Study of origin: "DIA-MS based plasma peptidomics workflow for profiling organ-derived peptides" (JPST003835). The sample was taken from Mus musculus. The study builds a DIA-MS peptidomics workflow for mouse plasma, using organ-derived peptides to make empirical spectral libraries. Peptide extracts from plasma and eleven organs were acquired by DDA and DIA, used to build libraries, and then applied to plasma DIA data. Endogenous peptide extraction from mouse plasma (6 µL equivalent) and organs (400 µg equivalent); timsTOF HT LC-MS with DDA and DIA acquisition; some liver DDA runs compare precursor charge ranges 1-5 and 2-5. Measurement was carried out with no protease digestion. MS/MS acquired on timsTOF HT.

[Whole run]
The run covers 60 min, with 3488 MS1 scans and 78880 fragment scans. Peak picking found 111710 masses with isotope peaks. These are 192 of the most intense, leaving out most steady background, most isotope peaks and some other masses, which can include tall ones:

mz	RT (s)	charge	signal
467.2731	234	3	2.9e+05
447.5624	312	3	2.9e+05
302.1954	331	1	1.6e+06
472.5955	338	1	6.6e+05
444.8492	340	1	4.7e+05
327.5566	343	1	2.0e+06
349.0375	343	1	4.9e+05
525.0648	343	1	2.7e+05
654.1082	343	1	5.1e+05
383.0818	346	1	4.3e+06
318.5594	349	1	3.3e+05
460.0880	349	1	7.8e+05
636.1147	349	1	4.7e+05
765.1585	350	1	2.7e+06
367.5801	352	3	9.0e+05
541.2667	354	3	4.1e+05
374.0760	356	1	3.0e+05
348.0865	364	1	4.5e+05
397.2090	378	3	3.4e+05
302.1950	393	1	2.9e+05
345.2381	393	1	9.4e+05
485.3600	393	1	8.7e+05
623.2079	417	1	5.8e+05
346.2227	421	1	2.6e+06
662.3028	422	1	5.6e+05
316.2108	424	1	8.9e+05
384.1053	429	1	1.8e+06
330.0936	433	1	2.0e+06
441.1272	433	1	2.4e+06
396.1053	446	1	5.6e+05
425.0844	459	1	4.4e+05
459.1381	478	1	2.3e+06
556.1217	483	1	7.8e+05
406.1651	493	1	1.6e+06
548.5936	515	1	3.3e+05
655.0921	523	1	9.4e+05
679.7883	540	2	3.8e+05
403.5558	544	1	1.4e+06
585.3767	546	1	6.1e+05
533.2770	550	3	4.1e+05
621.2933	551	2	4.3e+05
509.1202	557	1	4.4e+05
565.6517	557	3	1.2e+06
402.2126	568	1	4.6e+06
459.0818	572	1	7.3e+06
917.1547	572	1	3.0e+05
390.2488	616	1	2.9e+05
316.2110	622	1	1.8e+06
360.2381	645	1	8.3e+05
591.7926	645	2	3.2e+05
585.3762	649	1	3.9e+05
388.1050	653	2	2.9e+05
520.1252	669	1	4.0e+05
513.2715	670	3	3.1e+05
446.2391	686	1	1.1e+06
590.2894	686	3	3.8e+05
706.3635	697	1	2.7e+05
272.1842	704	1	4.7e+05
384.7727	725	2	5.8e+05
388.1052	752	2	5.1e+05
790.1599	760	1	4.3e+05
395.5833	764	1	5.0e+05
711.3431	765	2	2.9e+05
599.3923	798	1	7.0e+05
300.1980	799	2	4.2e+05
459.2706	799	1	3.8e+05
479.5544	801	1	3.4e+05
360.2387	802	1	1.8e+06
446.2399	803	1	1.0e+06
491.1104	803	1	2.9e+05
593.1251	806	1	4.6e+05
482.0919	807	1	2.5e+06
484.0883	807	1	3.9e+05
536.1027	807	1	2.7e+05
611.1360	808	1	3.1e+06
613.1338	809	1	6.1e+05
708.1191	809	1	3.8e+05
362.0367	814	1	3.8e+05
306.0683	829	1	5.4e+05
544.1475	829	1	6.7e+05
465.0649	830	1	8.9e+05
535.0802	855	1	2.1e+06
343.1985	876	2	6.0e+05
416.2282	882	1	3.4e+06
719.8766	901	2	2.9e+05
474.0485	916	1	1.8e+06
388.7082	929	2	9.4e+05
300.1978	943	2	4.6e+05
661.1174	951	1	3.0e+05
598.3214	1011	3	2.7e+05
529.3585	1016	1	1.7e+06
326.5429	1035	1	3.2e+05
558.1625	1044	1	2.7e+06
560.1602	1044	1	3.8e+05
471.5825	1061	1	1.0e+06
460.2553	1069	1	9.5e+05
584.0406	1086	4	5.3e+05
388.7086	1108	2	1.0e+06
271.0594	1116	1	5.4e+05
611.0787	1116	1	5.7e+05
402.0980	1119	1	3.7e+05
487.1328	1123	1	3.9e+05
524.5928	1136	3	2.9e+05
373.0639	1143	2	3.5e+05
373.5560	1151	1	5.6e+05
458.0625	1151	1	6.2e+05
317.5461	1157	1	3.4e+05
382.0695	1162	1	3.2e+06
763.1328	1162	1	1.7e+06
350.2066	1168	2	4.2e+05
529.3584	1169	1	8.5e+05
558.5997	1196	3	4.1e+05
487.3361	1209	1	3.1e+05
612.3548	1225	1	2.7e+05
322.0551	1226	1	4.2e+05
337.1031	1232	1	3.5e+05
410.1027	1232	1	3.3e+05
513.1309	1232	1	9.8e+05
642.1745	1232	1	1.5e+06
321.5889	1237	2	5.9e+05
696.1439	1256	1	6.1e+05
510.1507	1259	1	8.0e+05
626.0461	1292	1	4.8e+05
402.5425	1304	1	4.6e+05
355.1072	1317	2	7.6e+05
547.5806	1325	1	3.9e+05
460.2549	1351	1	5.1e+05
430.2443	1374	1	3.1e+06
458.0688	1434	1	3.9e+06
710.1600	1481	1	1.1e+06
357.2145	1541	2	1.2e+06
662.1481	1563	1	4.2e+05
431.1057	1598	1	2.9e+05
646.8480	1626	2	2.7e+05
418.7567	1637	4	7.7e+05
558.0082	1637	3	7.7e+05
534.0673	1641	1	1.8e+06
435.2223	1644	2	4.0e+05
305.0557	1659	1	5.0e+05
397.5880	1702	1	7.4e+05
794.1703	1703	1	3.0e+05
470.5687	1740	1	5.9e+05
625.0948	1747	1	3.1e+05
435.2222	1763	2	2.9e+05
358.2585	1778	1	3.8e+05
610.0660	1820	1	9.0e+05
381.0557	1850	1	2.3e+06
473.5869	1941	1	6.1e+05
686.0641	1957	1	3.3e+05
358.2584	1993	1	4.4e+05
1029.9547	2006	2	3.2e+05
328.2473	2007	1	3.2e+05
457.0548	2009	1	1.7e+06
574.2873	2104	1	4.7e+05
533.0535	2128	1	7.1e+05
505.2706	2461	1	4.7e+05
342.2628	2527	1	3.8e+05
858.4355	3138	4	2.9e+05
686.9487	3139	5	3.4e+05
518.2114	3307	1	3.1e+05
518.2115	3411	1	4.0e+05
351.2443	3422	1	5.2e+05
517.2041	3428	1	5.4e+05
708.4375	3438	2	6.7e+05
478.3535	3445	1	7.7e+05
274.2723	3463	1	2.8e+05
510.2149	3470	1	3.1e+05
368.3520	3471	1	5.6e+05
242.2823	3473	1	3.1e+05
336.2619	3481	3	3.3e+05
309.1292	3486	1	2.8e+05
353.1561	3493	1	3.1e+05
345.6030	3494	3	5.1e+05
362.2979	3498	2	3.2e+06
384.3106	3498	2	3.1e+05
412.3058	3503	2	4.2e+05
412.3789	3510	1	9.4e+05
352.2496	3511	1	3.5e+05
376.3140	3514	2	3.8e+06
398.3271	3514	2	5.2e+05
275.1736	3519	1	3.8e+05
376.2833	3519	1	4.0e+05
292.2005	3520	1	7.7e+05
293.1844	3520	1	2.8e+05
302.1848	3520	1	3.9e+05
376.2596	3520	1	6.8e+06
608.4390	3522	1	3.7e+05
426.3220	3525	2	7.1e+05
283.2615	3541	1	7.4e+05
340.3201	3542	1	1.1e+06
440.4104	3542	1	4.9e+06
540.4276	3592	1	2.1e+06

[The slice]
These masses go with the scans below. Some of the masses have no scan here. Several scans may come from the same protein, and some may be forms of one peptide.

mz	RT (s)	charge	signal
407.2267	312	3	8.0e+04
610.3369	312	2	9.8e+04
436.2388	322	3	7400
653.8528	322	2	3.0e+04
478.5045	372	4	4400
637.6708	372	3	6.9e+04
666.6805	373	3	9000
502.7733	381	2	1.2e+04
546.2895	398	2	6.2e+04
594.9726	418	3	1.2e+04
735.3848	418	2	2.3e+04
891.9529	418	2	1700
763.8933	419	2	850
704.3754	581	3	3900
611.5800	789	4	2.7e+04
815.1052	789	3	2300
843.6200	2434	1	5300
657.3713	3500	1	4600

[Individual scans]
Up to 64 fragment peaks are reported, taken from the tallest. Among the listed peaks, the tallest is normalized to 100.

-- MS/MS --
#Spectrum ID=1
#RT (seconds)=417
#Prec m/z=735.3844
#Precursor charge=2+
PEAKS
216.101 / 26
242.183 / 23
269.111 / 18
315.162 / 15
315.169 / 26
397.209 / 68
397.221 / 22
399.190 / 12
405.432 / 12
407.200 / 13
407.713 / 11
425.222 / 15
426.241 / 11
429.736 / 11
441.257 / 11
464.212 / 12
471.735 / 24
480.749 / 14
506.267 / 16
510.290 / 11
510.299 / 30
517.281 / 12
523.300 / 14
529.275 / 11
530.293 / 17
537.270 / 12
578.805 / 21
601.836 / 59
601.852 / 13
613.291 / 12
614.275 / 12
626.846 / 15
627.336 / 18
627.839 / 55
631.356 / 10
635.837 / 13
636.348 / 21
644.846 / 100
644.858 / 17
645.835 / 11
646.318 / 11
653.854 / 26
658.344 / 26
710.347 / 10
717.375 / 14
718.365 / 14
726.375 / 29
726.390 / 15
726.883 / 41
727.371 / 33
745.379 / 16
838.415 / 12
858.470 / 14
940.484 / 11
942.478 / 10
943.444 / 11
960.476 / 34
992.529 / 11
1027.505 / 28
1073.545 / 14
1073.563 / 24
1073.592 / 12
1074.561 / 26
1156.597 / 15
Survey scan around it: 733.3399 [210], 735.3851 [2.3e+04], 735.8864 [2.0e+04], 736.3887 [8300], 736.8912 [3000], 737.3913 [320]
Peak assignments: 644.846 [b_12^2] | 397.209 [y_3] | 627.839 [y_11^2] | 726.883 [p-NH3^2] | 960.476 [b_9] | 727.371 [b_7-H2O] | 726.375 [p-H2O^2] | 1027.505 [y_9] | 658.344 [b_6] | 1074.561 [b_10 13C] | 216.101 [b_2] | 315.169 [b_3] | 471.735 [b_9-H2O^2] | 1073.563 [b_10] | 269.111 [y_2] | 530.293 [b_5] | 745.379 [b_7] | 480.749 [b_9^2] | 635.837 [b_12-H2O^2] | 510.290 [y_4] | 943.444 [b_9-NH3] | 407.713 [b_8-H2O^2] | 426.241 [b_4-NH3] | 940.484 [y_8] | 942.478 [b_9-H2O]
Potential peptides:
- SQVKSQSSQLKSY - high, 99%
From: Svs2 protein (Semg1, Q3B802)

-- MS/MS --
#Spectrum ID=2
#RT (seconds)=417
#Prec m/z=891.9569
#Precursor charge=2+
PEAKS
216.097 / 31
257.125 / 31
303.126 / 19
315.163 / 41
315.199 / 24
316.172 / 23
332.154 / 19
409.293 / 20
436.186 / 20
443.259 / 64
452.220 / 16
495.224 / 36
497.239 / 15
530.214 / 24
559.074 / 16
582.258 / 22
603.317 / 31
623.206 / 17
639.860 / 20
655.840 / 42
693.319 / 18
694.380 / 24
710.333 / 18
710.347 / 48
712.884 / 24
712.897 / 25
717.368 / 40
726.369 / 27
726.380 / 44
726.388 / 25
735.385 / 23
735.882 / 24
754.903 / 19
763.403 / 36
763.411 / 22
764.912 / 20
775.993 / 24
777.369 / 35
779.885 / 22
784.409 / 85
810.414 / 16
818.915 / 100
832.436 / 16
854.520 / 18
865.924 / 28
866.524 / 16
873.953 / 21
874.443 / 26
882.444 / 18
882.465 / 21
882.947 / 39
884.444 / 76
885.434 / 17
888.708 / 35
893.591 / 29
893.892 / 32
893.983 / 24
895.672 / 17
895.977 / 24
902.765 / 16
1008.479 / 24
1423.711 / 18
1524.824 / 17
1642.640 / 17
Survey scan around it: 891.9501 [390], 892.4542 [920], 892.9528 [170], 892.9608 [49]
Relative to scan 1, the neutral mass is about 313.14 Da heavier. The peaks in common include that scan's b_2 and b_3. Moved by the same mass, divided by the ion's charge: scan 1's y_2 to 582.258 (y_5 here), y_3 to 710.347 (y_6 here), y_11^2 to 784.409 (y_14^2 here).
Peak assignments: 818.915 [b_15^2] | 784.409 [y_14^2] | 443.259 [b_4] | 710.347 [y_6] | 726.380 [b_13^2] | 315.163 [b_3] | 717.368 [b_13-H2O^2] | 882.947 [p-H2O^2] | 495.224 [y_4] | 257.125 [y_2-H2O] | 216.097 [b_2] | 726.369 [y_13-NH3^2] | 582.258 [y_5] | 436.186 [internal SYGQ] | 332.154 [y_3] | 754.903 [b_14^2] | 693.319 [y_6-NH3] | 810.414 [b_15-NH3^2]
Potential peptides:
- SQVKSQSSQLKSYGQQ - high, 99%
From: Svs2 protein (Semg1, Q3B802)

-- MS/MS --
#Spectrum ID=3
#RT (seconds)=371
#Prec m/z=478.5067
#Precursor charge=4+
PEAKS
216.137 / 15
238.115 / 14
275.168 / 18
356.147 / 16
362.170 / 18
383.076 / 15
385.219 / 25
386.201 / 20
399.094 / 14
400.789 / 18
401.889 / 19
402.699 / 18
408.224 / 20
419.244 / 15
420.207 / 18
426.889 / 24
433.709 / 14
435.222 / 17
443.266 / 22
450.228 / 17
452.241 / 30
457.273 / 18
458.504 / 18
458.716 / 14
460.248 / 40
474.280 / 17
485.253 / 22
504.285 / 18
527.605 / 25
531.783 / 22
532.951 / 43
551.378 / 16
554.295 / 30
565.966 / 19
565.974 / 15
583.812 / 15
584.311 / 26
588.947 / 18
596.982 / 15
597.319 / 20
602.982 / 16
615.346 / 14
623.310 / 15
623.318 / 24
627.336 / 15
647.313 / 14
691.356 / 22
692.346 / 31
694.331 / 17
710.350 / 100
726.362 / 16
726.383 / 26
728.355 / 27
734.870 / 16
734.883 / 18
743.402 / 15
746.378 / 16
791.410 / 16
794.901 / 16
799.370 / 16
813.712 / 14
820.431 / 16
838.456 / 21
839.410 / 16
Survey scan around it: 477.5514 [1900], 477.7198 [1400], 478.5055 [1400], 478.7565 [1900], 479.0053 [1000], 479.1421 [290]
Against scan 2, this peptide measures about 128.10 Da heavier. Shared peaks include that scan's b_4 and b_13^2. Shifted by that mass: that scan's y_3 to 460.248 (y_4 here), y_4 to 623.318 (y_5 here), y_5 to 710.350 (y_6 here), y_6 to 838.456 (y_7 here).
Peak assignments: 710.350 [y_6] | 532.951 [y_14^3] | 460.248 [y_4] | 692.346 [y_6-H2O] | 728.355 [b_7-NH3] | 726.383 [b_13^2] | 385.219 [y_3-H2O] | 623.318 [y_5] | 443.266 [b_4] | 531.783 [y_9-NH3^2] | 691.356 [y_12^2] | 838.456 [y_7] | 386.201 [y_3-NH3] | 275.168 [y_2] | 734.870 [y_13^2] | 726.362 [y_13-NH3^2] | 820.431 [y_7-H2O] | 746.378 [b_14-NH3^2] | 565.974 [y_15^3] | 627.336 [y_11^2] | 583.812 [y_10^2]
Potential peptides:
- SQVKSQSSQLKSYGQQK - high, 99%
From: Svs2 protein (Semg1, Q3B802)

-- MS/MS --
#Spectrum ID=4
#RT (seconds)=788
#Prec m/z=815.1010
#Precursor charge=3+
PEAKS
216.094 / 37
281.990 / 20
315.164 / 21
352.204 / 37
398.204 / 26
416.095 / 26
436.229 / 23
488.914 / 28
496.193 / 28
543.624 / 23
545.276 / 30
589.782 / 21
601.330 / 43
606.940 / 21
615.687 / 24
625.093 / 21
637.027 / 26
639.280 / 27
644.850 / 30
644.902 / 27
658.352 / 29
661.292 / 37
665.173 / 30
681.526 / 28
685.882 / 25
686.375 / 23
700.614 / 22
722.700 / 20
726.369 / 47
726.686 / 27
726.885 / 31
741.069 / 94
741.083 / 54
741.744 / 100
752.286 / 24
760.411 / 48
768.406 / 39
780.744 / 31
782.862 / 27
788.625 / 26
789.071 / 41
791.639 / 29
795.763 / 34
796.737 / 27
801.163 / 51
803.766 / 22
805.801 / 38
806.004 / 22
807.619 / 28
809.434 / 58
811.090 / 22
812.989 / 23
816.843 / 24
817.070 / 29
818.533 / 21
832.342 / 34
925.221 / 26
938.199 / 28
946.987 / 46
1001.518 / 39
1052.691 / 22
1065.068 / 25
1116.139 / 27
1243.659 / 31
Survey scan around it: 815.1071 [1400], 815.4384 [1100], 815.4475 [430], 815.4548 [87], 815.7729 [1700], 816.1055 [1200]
Relative to scan 2, the neutral mass is about 660.38 Da heavier. The peaks in common include that scan's b_2, b_3 and b_13^2.
Peak assignments: 809.434 [p-NH3^3] | 726.369 [b_13^2] | 946.987 [b_17^2] | 601.330 [b_11^2] | 216.094 [b_2] | 644.850 [b_12^2] | 658.352 [b_6] | 685.882 [y_12^2] | 1065.068 [y_19^2] | 315.164 [b_3]
Potential peptides:
- SQVKSQSSQLKSYGQQKSLKGF - fairly high, 90%
From: Svs2 protein (Semg1, Q3B802)

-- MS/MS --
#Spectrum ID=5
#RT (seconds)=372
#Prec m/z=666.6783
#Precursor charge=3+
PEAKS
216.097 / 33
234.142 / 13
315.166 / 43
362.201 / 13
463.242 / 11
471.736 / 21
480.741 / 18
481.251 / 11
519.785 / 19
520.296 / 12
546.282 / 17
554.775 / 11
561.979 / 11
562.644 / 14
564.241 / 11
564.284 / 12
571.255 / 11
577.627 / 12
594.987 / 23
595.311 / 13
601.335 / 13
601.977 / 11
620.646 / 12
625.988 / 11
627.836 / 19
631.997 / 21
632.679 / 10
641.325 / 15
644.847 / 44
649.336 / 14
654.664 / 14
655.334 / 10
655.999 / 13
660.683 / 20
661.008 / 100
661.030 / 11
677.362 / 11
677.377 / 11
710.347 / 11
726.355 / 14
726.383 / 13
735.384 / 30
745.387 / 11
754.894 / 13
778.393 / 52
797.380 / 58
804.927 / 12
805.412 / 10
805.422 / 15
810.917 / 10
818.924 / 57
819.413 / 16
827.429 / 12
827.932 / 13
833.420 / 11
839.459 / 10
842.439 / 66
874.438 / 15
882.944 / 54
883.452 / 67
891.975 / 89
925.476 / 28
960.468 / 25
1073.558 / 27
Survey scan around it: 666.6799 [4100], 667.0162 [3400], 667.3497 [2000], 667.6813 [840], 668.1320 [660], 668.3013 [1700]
Compared with scan 3, the neutral mass is about 87.02 Da heavier. The peaks in common include scan 3's b_13^2. Moved by the same mass, divided by the ion's charge: that scan's y_5 to 710.347 (y_6 here), y_6 to 797.380 (y_7 here), y_7 to 925.476 (y_8 here), y_13^2 to 778.393 (y_14^2 here), y_15^3 to 594.987 (y_16^3 here).
Peak assignments: 661.008 [p-NH3^3] | 891.975 [y_16^2] | 883.452 [y_16-NH3^2] | 842.439 [y_15^2] | 797.380 [y_7] | 818.924 [b_15^2] | 882.944 [b_16^2] | 778.393 [y_14^2] | 644.847 [b_12^2] | 315.166 [b_3] | 216.097 [b_2] | 925.476 [y_8] | 1073.558 [b_10] | 960.468 [b_9] | 594.987 [y_16^3] | 471.736 [b_9-H2O^2] | 660.683 [p-H2O^3] | 519.785 [y_9^2] | 480.741 [b_9^2] | 874.438 [b_16-NH3^2] | 641.325 [b_6-NH3] | 726.355 [y_13-NH3^2] | 726.383 [b_13^2] | 601.335 [b_11^2] | 234.142 [y_2] | 754.894 [b_14^2] | 362.201 [y_3] | 463.242 [y_8^2] | 745.387 [b_7] | 833.420 [y_15-H2O^2] | 710.347 [y_6]
Potential peptides:
- SQVKSQSSQLKSYGQQKS - high, 99%
From: Svs2 protein (Semg1, Q3B802)

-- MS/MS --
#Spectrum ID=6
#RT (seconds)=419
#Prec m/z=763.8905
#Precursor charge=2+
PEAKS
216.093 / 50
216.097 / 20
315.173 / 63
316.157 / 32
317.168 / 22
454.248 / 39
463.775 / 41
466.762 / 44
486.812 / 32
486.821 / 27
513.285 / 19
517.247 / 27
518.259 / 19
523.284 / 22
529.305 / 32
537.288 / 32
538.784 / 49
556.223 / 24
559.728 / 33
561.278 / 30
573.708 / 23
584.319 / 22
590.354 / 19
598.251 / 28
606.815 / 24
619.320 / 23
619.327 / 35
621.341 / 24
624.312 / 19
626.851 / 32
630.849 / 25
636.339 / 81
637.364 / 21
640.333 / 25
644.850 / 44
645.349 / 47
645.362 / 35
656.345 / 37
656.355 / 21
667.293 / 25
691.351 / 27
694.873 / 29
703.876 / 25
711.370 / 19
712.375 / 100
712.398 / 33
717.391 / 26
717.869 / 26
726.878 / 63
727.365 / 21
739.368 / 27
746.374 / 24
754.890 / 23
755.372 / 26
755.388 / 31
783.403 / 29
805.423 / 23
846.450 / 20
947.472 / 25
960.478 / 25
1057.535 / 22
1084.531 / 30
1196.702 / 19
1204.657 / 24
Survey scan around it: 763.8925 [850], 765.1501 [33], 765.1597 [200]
Against scan 1, the neutral mass is about 57.01 Da heavier. The peaks in common include that scan's b_2, b_9 and b_12^2. Moved by the same mass, divided by the ion's charge: that scan's y_9 to 1084.531 (y_10 here), y_11^2 to 656.345 (y_12^2 here).
Peak assignments: 636.339 [b_12-NH3^2] | 645.349 [b_12^2 13C] | 644.850 [b_12^2] | 656.345 [y_12^2] | 537.288 [b_10^2] | 755.388 [p-NH3^2] | 1084.531 [y_10] | 717.869 [b_13-NH3^2] | 640.333 [b_6-H2O] | 960.478 [b_9] | 606.815 [y_11^2] | 754.890 [p-H2O^2] | 727.365 [b_7-H2O] | 216.097 [b_2] | 711.370 [y_13-H2O^2]
Potential peptides:
- SQVKSQSSQLKSYG - fairly high, 90%
From: Svs2 protein (Semg1, Q3B802)

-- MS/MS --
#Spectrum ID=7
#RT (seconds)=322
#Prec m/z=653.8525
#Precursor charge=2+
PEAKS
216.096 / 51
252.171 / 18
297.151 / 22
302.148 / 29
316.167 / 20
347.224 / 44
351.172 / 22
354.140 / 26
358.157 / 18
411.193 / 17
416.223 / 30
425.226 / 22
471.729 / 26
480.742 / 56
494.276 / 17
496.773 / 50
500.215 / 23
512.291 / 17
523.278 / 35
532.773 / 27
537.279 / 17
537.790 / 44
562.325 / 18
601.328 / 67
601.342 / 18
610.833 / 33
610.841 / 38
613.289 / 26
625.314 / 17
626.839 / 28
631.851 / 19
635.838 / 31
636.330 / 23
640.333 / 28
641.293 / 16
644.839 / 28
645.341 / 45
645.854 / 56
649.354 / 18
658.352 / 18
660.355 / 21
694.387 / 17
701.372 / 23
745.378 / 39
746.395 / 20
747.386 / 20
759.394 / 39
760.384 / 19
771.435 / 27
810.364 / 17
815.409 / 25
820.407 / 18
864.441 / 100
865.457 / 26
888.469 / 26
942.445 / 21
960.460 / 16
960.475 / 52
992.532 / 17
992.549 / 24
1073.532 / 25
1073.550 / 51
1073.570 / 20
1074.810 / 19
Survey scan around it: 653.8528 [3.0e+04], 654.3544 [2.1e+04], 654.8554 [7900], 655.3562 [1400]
Relative to scan 1, the neutral mass is about 163.06 Da lighter. Shared peaks include scan 1's b_2, b_6, b_7, b_9, b_9^2 and b_10. Moved by the same mass: that scan's y_4 to 347.224 (y_3 here), y_9 to 864.441 (y_8 here).
Peak assignments: 864.441 [y_8] | 601.328 [b_11^2] | 480.742 [b_9^2] | 960.475 [b_9] | 216.096 [b_2] | 1073.550 [b_10] | 496.773 [y_9^2] | 645.341 [p-NH3^2] | 537.790 [y_10-NH3^2] | 347.224 [y_3] | 759.394 [y_7-H2O] | 745.378 [b_7] | 644.839 [p-H2O^2] | 640.333 [b_6-H2O] | 471.729 [b_9-H2O^2] | 297.151 [b_3-H2O] | 760.384 [y_7-NH3] | 649.354 [y_6] | 562.325 [y_5] | 658.352 [b_6] | 512.291 [b_5-H2O] | 537.279 [b_10^2] | 992.532 [y_9]
Potential peptides:
- SQVKSQSSQLKS - high, 99%
From: Svs2 protein (Semg1, Q3B802)

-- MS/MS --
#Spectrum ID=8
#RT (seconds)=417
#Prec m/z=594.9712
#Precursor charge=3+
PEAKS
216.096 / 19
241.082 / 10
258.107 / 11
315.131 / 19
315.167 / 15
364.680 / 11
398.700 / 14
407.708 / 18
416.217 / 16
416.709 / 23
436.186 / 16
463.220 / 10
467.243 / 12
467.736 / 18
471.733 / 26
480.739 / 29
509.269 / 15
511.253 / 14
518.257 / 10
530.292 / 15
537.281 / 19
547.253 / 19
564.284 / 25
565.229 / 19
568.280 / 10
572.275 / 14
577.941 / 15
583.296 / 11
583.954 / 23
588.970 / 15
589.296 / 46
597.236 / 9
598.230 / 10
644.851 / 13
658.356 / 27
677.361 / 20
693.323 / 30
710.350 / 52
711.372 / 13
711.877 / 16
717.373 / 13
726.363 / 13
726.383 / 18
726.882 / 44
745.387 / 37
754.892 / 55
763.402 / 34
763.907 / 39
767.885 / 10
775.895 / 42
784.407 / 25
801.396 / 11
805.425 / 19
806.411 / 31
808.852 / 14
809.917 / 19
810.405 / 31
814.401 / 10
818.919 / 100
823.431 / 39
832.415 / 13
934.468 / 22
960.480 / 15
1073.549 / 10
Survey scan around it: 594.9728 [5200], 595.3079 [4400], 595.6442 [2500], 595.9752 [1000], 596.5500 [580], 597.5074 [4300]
Same neutral mass as scan 2, in a different charge state and at about the same time. Recurring here: that scan's b_2, b_3, b_13^2, b_14^2, b_15^2, y_6 and y_14^2.
Peak assignments: 818.919 [b_15^2] | 754.892 [b_14^2] | 710.350 [y_6] | 589.296 [p-NH3^3] | 775.895 [y_14-NH3^2] | 823.431 [y_7] | 745.387 [b_7] | 810.405 [b_15-NH3^2] | 806.411 [y_7-NH3] | 693.323 [y_6-NH3] | 480.739 [b_9^2] | 658.356 [b_6] | 471.733 [b_9-H2O^2] | 784.407 [y_14^2] | 416.709 [b_8^2] | 934.468 [y_8-NH3] | 565.229 [y_5-NH3] | 805.425 [y_7-H2O] | 216.096 [b_2] | 809.917 [b_15-H2O^2] | 315.131 [y_3-NH3] | 537.281 [b_10^2] | 467.736 [y_8-NH3^2] | 726.383 [b_13^2] | 407.708 [b_8-H2O^2] | 416.217 [internal SSQL] | 436.186 [internal SYGQ] | 960.480 [b_9] | 588.970 [p-H2O^3] | 315.167 [b_3] | 530.292 [b_5] | 511.253 [y_9-NH3^2] | 832.415 [b_8] | 726.363 [y_13-NH3^2] | 644.851 [b_12^2] | 717.373 [b_13-H2O^2] | 467.243 [y_8-H2O^2] | 364.680 [b_7-NH3^2] | 258.107 [y_2-NH3] | 814.401 [b_8-H2O] | 1073.549 [b_10]
Potential peptides:
- SQVKSQSSQLKSYGQQ - high, 99%
From: Svs2 protein (Semg1, Q3B802)

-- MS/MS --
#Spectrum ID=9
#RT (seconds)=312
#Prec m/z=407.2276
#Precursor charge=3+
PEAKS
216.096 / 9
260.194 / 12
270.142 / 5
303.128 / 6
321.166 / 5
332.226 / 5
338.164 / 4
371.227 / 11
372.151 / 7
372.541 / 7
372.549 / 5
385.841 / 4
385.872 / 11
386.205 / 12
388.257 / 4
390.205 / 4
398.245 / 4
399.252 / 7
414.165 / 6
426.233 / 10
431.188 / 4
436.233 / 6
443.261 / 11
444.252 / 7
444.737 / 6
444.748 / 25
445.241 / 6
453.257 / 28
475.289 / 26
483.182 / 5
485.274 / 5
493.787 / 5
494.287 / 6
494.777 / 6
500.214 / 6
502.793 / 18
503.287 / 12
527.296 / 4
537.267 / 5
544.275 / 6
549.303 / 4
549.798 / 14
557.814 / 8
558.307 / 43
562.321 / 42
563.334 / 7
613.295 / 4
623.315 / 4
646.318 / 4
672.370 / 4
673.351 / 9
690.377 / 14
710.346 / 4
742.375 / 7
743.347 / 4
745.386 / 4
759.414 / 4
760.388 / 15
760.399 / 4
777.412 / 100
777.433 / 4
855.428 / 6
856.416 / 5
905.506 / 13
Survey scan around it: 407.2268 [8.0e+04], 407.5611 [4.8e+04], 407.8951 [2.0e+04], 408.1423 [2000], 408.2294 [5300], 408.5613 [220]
Compared with scan 7, this peptide measures about 87.03 Da lighter. The peaks in common include scan 7's b_2 and b_7. Moved by the same mass: that scan's y_3 to 260.194 (y_2 here), y_5 to 475.289 (y_4 here), y_6 to 562.321 (y_5 here), y_8 to 777.412 (y_7 here), y_9 to 905.506 (y_8 here).
Peak assignments: 777.412 [y_7] | 558.307 [y_10-NH3^2] | 562.321 [y_5] | 453.257 [y_8^2] | 475.289 [y_4] | 444.748 [y_8-NH3^2] | 502.793 [y_9^2] | 760.388 [y_7-NH3] | 690.377 [y_6] | 905.506 [y_8] | 260.194 [y_2] | 371.227 [y_3-NH3] | 443.261 [b_4] | 426.233 [b_4-NH3] | 216.096 [b_2] | 673.351 [y_6-NH3] | 557.814 [y_10-H2O^2] | 444.252 [y_8-H2O^2] | 494.287 [y_9-H2O^2 13C] | 303.128 [internal SQS] | 321.166 [b_6-NH3^2] | 493.787 [y_9-H2O^2] | 745.386 [b_7] | 388.257 [y_3] | 672.370 [y_6-H2O] | 431.188 [internal QSSQ]
Potential peptides:
- SQVKSQSSQLK - high, 99%
From: Svs2 protein (Semg1, Q3B802)

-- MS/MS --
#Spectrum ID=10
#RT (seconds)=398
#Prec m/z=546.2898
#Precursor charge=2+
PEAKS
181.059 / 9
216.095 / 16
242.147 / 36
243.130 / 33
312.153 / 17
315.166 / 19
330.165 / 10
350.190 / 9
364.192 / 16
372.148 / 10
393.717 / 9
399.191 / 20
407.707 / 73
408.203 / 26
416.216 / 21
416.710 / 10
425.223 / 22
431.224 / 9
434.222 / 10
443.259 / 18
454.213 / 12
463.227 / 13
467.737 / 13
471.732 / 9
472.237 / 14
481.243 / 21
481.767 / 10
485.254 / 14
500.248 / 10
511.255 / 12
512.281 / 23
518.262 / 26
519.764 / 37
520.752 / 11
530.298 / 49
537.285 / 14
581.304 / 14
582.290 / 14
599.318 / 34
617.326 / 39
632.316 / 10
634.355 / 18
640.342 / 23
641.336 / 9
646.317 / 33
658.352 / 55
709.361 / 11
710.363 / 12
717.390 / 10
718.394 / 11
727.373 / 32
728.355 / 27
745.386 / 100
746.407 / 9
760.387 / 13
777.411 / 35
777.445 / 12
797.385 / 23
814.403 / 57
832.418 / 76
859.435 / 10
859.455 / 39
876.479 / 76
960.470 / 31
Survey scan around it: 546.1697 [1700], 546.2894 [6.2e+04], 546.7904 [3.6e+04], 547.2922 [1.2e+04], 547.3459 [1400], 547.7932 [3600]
Compared with scan 9, this peptide measures about 128.10 Da lighter. Recurring here: scan 9's b_2, b_4 and b_7. Shifted by that mass: scan 9's y_5 to 434.222 (y_4 here), y_8 to 777.411 (y_7 here).
Peak assignments: 745.386 [b_7] | 832.418 [b_8] | 876.479 [y_8] | 407.707 [b_8-H2O^2] | 814.403 [b_8-H2O] | 658.352 [b_6] | 530.298 [b_5] | 859.455 [y_8-NH3] | 777.411 [y_7] | 243.130 [y_2-NH3] | 727.373 [b_7-H2O] | 960.470 [b_9] | 728.355 [b_7-NH3] | 408.203 [b_8-NH3^2] | 640.342 [b_6-H2O] | 512.281 [b_5-H2O] | 416.216 [y_4-H2O] | 315.166 [b_3] | 443.259 [b_4] | 216.095 [b_2] | 364.192 [b_7-H2O^2] | 537.285 [p-H2O^2] | 760.387 [y_7-NH3] | 717.390 [a_7] | 330.165 [y_3-NH3] | 434.222 [y_4] | 416.710 [b_8^2] | 471.732 [b_9-H2O^2] | 641.336 [b_6-NH3] | 431.224 [internal KSQS]
Potential peptides:
- SQVKSQSSQL - high, 99%
From: Svs2 protein (Semg1, Q3B802)

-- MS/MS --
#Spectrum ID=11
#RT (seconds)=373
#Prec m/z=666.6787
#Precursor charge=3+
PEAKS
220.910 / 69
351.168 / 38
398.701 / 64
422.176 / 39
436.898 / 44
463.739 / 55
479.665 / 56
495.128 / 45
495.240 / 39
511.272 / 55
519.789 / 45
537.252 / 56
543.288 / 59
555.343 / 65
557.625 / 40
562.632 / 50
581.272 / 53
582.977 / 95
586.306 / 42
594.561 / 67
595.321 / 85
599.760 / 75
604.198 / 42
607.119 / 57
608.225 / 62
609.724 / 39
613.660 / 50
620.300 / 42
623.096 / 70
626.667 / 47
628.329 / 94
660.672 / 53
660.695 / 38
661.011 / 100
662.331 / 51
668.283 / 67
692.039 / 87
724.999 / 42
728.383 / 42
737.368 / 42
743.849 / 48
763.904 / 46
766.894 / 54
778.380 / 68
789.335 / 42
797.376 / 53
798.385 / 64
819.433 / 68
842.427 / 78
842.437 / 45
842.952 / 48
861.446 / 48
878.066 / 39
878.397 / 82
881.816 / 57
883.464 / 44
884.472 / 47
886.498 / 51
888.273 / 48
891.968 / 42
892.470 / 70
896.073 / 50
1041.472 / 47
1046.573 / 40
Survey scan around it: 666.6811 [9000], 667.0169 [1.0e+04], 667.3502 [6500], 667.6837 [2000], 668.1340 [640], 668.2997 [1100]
Same precursor as scan 5 and at about the same time. Recurring here: scan 5's y_7, y_9^2, y_14^2, y_15^2 and y_16^2.
Peak assignments: 661.011 [p-NH3^3] | 892.470 [y_16^2 13C] | 778.380 [y_14^2] | 511.272 [y_9-NH3^2] | 660.672 [p-H2O^3] | 797.376 [y_7] | 662.331 [y_12-NH3^2] | 519.789 [y_9^2] | 842.437 [y_15^2] | 883.464 [y_16-NH3^2] | 891.968 [y_16^2]
Potential peptides:
- SQVKSQSSQLKSYGQQKS - fairly high, 90%
From: Svs2 protein (Semg1, Q3B802)

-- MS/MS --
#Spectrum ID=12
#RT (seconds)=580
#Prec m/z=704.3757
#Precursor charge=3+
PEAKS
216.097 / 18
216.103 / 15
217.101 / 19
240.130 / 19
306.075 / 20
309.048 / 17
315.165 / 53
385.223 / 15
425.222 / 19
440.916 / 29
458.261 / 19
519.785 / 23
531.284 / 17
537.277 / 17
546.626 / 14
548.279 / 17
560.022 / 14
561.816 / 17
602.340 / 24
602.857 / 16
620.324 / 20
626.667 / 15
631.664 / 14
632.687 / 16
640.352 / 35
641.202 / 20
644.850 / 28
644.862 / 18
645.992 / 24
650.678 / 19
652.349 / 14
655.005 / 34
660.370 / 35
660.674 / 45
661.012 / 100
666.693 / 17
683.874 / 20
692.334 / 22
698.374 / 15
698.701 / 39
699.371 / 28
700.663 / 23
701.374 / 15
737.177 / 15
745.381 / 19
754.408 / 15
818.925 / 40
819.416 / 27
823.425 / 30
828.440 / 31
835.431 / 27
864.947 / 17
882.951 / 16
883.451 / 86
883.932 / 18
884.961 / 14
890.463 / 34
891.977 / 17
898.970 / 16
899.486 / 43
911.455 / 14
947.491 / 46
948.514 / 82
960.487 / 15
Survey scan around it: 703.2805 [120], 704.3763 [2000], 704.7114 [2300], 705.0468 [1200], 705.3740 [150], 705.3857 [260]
Relative to scan 5, the neutral mass is about 113.09 Da heavier. Recurring here: scan 5's b_2, b_3, b_7, b_9, b_12^2, b_15^2 and b_16^2. Shifted by that mass, divided by the ion's charge: that scan's b_9^2 to 537.277 (b_10^2 here), y_6 to 823.425 (y_7 here), y_8^2 to 519.785 (y_9^2 here), y_15^2 to 898.970 (y_16^2 here), y_16^2 to 948.514 (y_17^2 here).
Peak assignments: 948.514 [y_17^2] | 315.165 [b_3] | 818.925 [b_15^2] | 698.701 [p-NH3^3] | 640.352 [y_11^2] | 660.370 [y_6] | 890.463 [y_16-NH3^2] | 823.425 [y_7] | 644.850 [b_12^2] | 519.785 [y_9^2] | 683.874 [y_12^2] | 745.381 [b_7] | 458.261 [y_4-NH3] | 216.097 [b_2] | 537.277 [b_10^2] | 882.951 [b_16^2] | 898.970 [y_16^2] | 960.487 [b_9] | 698.374 [p-H2O^3]
Potential peptides:
- SQVKSQSSQLKSYGQQKSL - high, 99%
From: Svs2 protein (Semg1, Q3B802)

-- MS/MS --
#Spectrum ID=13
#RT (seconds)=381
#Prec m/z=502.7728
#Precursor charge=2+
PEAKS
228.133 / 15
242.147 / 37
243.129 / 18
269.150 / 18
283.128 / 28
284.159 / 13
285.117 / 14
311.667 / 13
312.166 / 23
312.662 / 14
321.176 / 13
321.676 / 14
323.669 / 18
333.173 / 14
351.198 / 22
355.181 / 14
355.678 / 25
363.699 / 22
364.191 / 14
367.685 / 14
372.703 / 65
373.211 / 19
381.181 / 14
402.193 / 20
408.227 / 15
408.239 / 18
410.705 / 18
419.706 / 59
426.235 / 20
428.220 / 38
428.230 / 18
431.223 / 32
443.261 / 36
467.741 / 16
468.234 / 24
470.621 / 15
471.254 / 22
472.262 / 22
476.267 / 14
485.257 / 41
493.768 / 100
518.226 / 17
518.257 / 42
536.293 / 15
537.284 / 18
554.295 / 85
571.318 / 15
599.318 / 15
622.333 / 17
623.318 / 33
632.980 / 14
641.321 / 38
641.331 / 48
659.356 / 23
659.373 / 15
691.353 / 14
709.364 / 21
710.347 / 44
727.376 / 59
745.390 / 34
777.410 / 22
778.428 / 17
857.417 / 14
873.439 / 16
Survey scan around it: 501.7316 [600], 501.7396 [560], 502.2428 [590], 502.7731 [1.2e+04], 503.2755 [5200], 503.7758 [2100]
Compared with scan 10, this peptide measures about 87.03 Da lighter. The peaks in common include scan 10's y_7. Moved by the same mass: scan 10's b_3 to 228.133 (b_2 here), b_5 to 443.261 (b_4 here), b_6 to 571.318 (b_5 here), b_8 to 745.390 (b_7 here), b_9 to 873.439 (b_8 here).
Peak assignments: 493.768 [p-H2O^2] | 554.295 [b_5-NH3] | 727.376 [b_7-H2O] | 428.220 [b_8-H2O^2] | 641.321 [b_6-NH3] | 443.261 [b_4] | 745.390 [b_7] | 431.223 [internal KSQS] | 777.410 [y_7] | 426.235 [b_4-NH3] | 873.439 [b_8] | 228.133 [b_2] | 571.318 [b_5] | 364.191 [b_7-H2O^2]
Potential peptides:
- QVKSQSSQL - fairly high, 90%
From: Svs2 protein (Semg1, Q3B802)

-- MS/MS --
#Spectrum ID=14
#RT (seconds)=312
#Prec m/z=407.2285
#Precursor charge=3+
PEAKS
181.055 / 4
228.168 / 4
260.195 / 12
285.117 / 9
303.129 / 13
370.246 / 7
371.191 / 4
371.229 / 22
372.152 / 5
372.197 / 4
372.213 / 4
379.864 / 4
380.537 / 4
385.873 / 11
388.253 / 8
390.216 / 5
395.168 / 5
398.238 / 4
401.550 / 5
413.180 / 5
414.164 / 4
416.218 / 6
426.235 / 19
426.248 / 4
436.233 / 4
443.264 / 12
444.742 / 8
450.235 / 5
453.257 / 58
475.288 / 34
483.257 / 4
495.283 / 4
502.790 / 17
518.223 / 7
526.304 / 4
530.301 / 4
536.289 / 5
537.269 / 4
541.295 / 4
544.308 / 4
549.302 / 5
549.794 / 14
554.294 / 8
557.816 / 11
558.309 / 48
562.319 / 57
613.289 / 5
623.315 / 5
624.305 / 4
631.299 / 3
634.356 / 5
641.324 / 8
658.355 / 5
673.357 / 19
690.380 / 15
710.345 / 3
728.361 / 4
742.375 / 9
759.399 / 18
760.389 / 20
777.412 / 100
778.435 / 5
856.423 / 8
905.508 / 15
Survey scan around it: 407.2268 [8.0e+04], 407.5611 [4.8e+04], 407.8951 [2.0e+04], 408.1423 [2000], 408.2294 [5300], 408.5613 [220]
Same precursor as scan 9 and at about the same time. Shared peaks include scan 9's y_3, y_4, y_5, y_6, y_7, y_8, y_8^2 and y_9^2.
Peak assignments: 777.412 [y_7] | 453.257 [y_8^2] | 562.319 [y_5] | 558.309 [y_10-NH3^2] | 475.288 [y_4] | 371.229 [y_3-NH3] | 760.389 [y_7-NH3] | 673.357 [y_6-NH3] | 426.235 [b_4-NH3] | 759.399 [y_7-H2O] | 502.790 [y_9^2] | 690.380 [y_6] | 905.508 [y_8] | 303.129 [internal SQS] | 443.264 [b_4] | 260.195 [y_2] | 557.816 [y_10-H2O^2] | 285.117 [internal SQS-H2O] | 388.253 [y_3] | 444.742 [y_8-NH3^2] | 641.324 [b_6-NH3] | 370.246 [y_3-H2O] | 416.218 [internal SSQL] | 658.355 [b_6] | 401.550 [p-NH3^3] | 728.361 [b_7-NH3] | 544.308 [y_5-H2O] | 530.301 [b_5]
Potential peptides:
- SQVKSQSSQLK - high, 99%
From: Svs2 protein (Semg1, Q3B802)

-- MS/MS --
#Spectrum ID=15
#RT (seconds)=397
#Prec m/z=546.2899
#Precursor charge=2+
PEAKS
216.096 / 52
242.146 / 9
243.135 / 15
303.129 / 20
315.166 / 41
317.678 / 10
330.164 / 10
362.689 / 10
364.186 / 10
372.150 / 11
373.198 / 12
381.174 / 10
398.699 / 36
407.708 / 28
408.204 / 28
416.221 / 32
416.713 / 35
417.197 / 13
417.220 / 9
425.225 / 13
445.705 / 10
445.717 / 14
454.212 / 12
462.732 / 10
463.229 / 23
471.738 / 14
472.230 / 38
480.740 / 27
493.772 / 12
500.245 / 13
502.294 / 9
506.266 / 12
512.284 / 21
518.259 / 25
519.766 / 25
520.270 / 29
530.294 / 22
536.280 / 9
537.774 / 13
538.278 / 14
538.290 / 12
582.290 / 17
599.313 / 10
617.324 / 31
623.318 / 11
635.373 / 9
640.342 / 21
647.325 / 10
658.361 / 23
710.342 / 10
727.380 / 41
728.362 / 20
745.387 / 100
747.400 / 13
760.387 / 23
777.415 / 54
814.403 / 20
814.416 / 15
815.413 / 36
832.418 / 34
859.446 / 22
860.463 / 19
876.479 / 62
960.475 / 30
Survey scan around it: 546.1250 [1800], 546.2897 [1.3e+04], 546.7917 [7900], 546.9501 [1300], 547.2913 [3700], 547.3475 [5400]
Same precursor as scan 10 and at about the same time. Recurring here: scan 10's b_5, b_6, b_7, b_8, b_8^2, b_9, y_7 and y_8.
Peak assignments: 745.387 [b_7] | 876.479 [y_8] | 777.415 [y_7] | 216.096 [b_2] | 315.166 [b_3] | 727.380 [b_7-H2O] | 472.230 [b_9-NH3^2] | 416.713 [b_8^2] | 832.418 [b_8] | 416.221 [y_4-H2O] | 960.475 [b_9] | 408.204 [b_8-NH3^2] | 407.708 [b_8-H2O^2] | 480.740 [b_9^2] | 760.387 [y_7-NH3] | 658.361 [b_6] | 859.446 [y_8-NH3] | 530.294 [b_5] | 640.342 [b_6-H2O] | 512.284 [b_5-H2O] | 728.362 [b_7-NH3] | 814.403 [b_8-H2O] | 303.129 [internal SQS] | 243.135 [y_2-NH3] | 471.738 [b_9-H2O^2] | 538.278 [p-NH3^2 13C] | 537.774 [p-NH3^2] | 417.197 [y_4-NH3] | 493.772 [y_9-H2O^2] | 373.198 [b_7^2] | 364.186 [b_7-H2O^2] | 330.164 [y_3-NH3]
Potential peptides:
- SQVKSQSSQL - high, 99%
From: Svs2 protein (Semg1, Q3B802)

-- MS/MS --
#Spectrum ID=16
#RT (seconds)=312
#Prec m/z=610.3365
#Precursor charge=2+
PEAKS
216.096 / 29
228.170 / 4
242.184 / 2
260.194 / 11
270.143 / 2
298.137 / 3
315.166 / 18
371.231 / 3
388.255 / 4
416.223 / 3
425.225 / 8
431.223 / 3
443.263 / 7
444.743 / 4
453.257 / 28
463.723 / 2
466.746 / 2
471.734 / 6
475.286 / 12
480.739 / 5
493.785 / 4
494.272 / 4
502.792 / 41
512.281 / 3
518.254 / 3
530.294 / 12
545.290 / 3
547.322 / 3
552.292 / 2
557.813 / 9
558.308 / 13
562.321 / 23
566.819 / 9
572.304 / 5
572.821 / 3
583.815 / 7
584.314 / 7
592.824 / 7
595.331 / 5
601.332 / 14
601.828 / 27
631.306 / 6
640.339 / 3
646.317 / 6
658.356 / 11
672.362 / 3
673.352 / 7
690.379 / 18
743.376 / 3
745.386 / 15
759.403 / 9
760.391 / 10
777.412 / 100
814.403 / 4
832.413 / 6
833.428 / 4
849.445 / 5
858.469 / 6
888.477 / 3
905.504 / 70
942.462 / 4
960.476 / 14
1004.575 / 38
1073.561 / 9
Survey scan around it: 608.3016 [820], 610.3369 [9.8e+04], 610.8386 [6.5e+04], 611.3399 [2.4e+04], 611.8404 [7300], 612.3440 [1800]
Same neutral mass as scan 9, at another charge and at about the same time. Recurring here: that scan's y_3, y_4, y_5, y_6, y_7, y_8, y_8^2 and y_9^2.
Peak assignments: 777.412 [y_7] | 905.504 [y_8] | 502.792 [y_9^2] | 1004.575 [y_9] | 216.096 [b_2] | 453.257 [y_8^2] | 601.828 [p-NH3^2] | 562.321 [y_5] | 315.166 [b_3] | 690.379 [y_6] | 745.386 [b_7] | 601.332 [p-H2O^2] | 960.476 [b_9] | 558.308 [y_10-NH3^2] | 530.294 [b_5] | 475.286 [y_4] | 260.194 [y_2] | 658.356 [b_6] | 760.391 [y_7-NH3] | 1073.561 [b_10] | 557.813 [y_10-H2O^2] | 759.403 [y_7-H2O] | 566.819 [y_10^2] | 443.263 [b_4] | 673.352 [y_6-NH3] | 832.413 [b_8] | 471.734 [b_9-H2O^2] | 480.739 [b_9^2] | 493.785 [y_9-H2O^2] | 814.403 [b_8-H2O] | 942.462 [b_9-H2O] | 388.255 [y_3] | 228.170 [internal VK] | 444.743 [y_8-NH3^2] | 494.272 [y_9-NH3^2] | 672.362 [y_6-H2O] | 888.477 [y_8-NH3] | 431.223 [internal KSQS] | 298.137 [b_3-NH3] | 512.281 [b_5-H2O] | 371.231 [y_3-NH3] | 545.290 [y_5-NH3] | 640.339 [b_6-H2O]
Potential peptides:
- SQVKSQSSQLK - high, 99%
From: Svs2 protein (Semg1, Q3B802)

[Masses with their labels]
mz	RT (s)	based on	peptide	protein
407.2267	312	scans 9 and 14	SQVKSQSSQLK	Semg1
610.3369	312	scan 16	SQVKSQSSQLK	Semg1
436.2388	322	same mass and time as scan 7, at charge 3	SQVKSQSSQLKS	Semg1
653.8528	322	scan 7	SQVKSQSSQLKS	Semg1
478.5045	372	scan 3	SQVKSQSSQLKSYGQQK	Semg1
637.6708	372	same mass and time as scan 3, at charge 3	SQVKSQSSQLKSYGQQK	Semg1
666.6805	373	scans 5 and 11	SQVKSQSSQLKSYGQQKS	Semg1
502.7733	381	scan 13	QVKSQSSQL	Semg1
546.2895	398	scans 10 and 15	SQVKSQSSQL	Semg1
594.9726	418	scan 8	SQVKSQSSQLKSYGQQ	Semg1
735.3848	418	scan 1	SQVKSQSSQLKSY	Semg1
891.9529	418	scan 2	SQVKSQSSQLKSYGQQ	Semg1
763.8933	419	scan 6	SQVKSQSSQLKSYG	Semg1
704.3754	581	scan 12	SQVKSQSSQLKSYGQQKSL	Semg1
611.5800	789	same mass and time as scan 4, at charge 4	SQVKSQSSQLKSYGQQKSLKGF	Semg1
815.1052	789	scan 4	SQVKSQSSQLKSYGQQKSLKGF	Semg1
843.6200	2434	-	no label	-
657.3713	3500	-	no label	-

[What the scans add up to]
- Scans 1, 2, 3, 4, 5, 6, 7, 8, 9, 10, 11, 12, 13, 14, 15 and 16: 11 peptides of Svs2 protein (Semg1, Q3B802). These scans cover residues 255-276 of its 409 residues.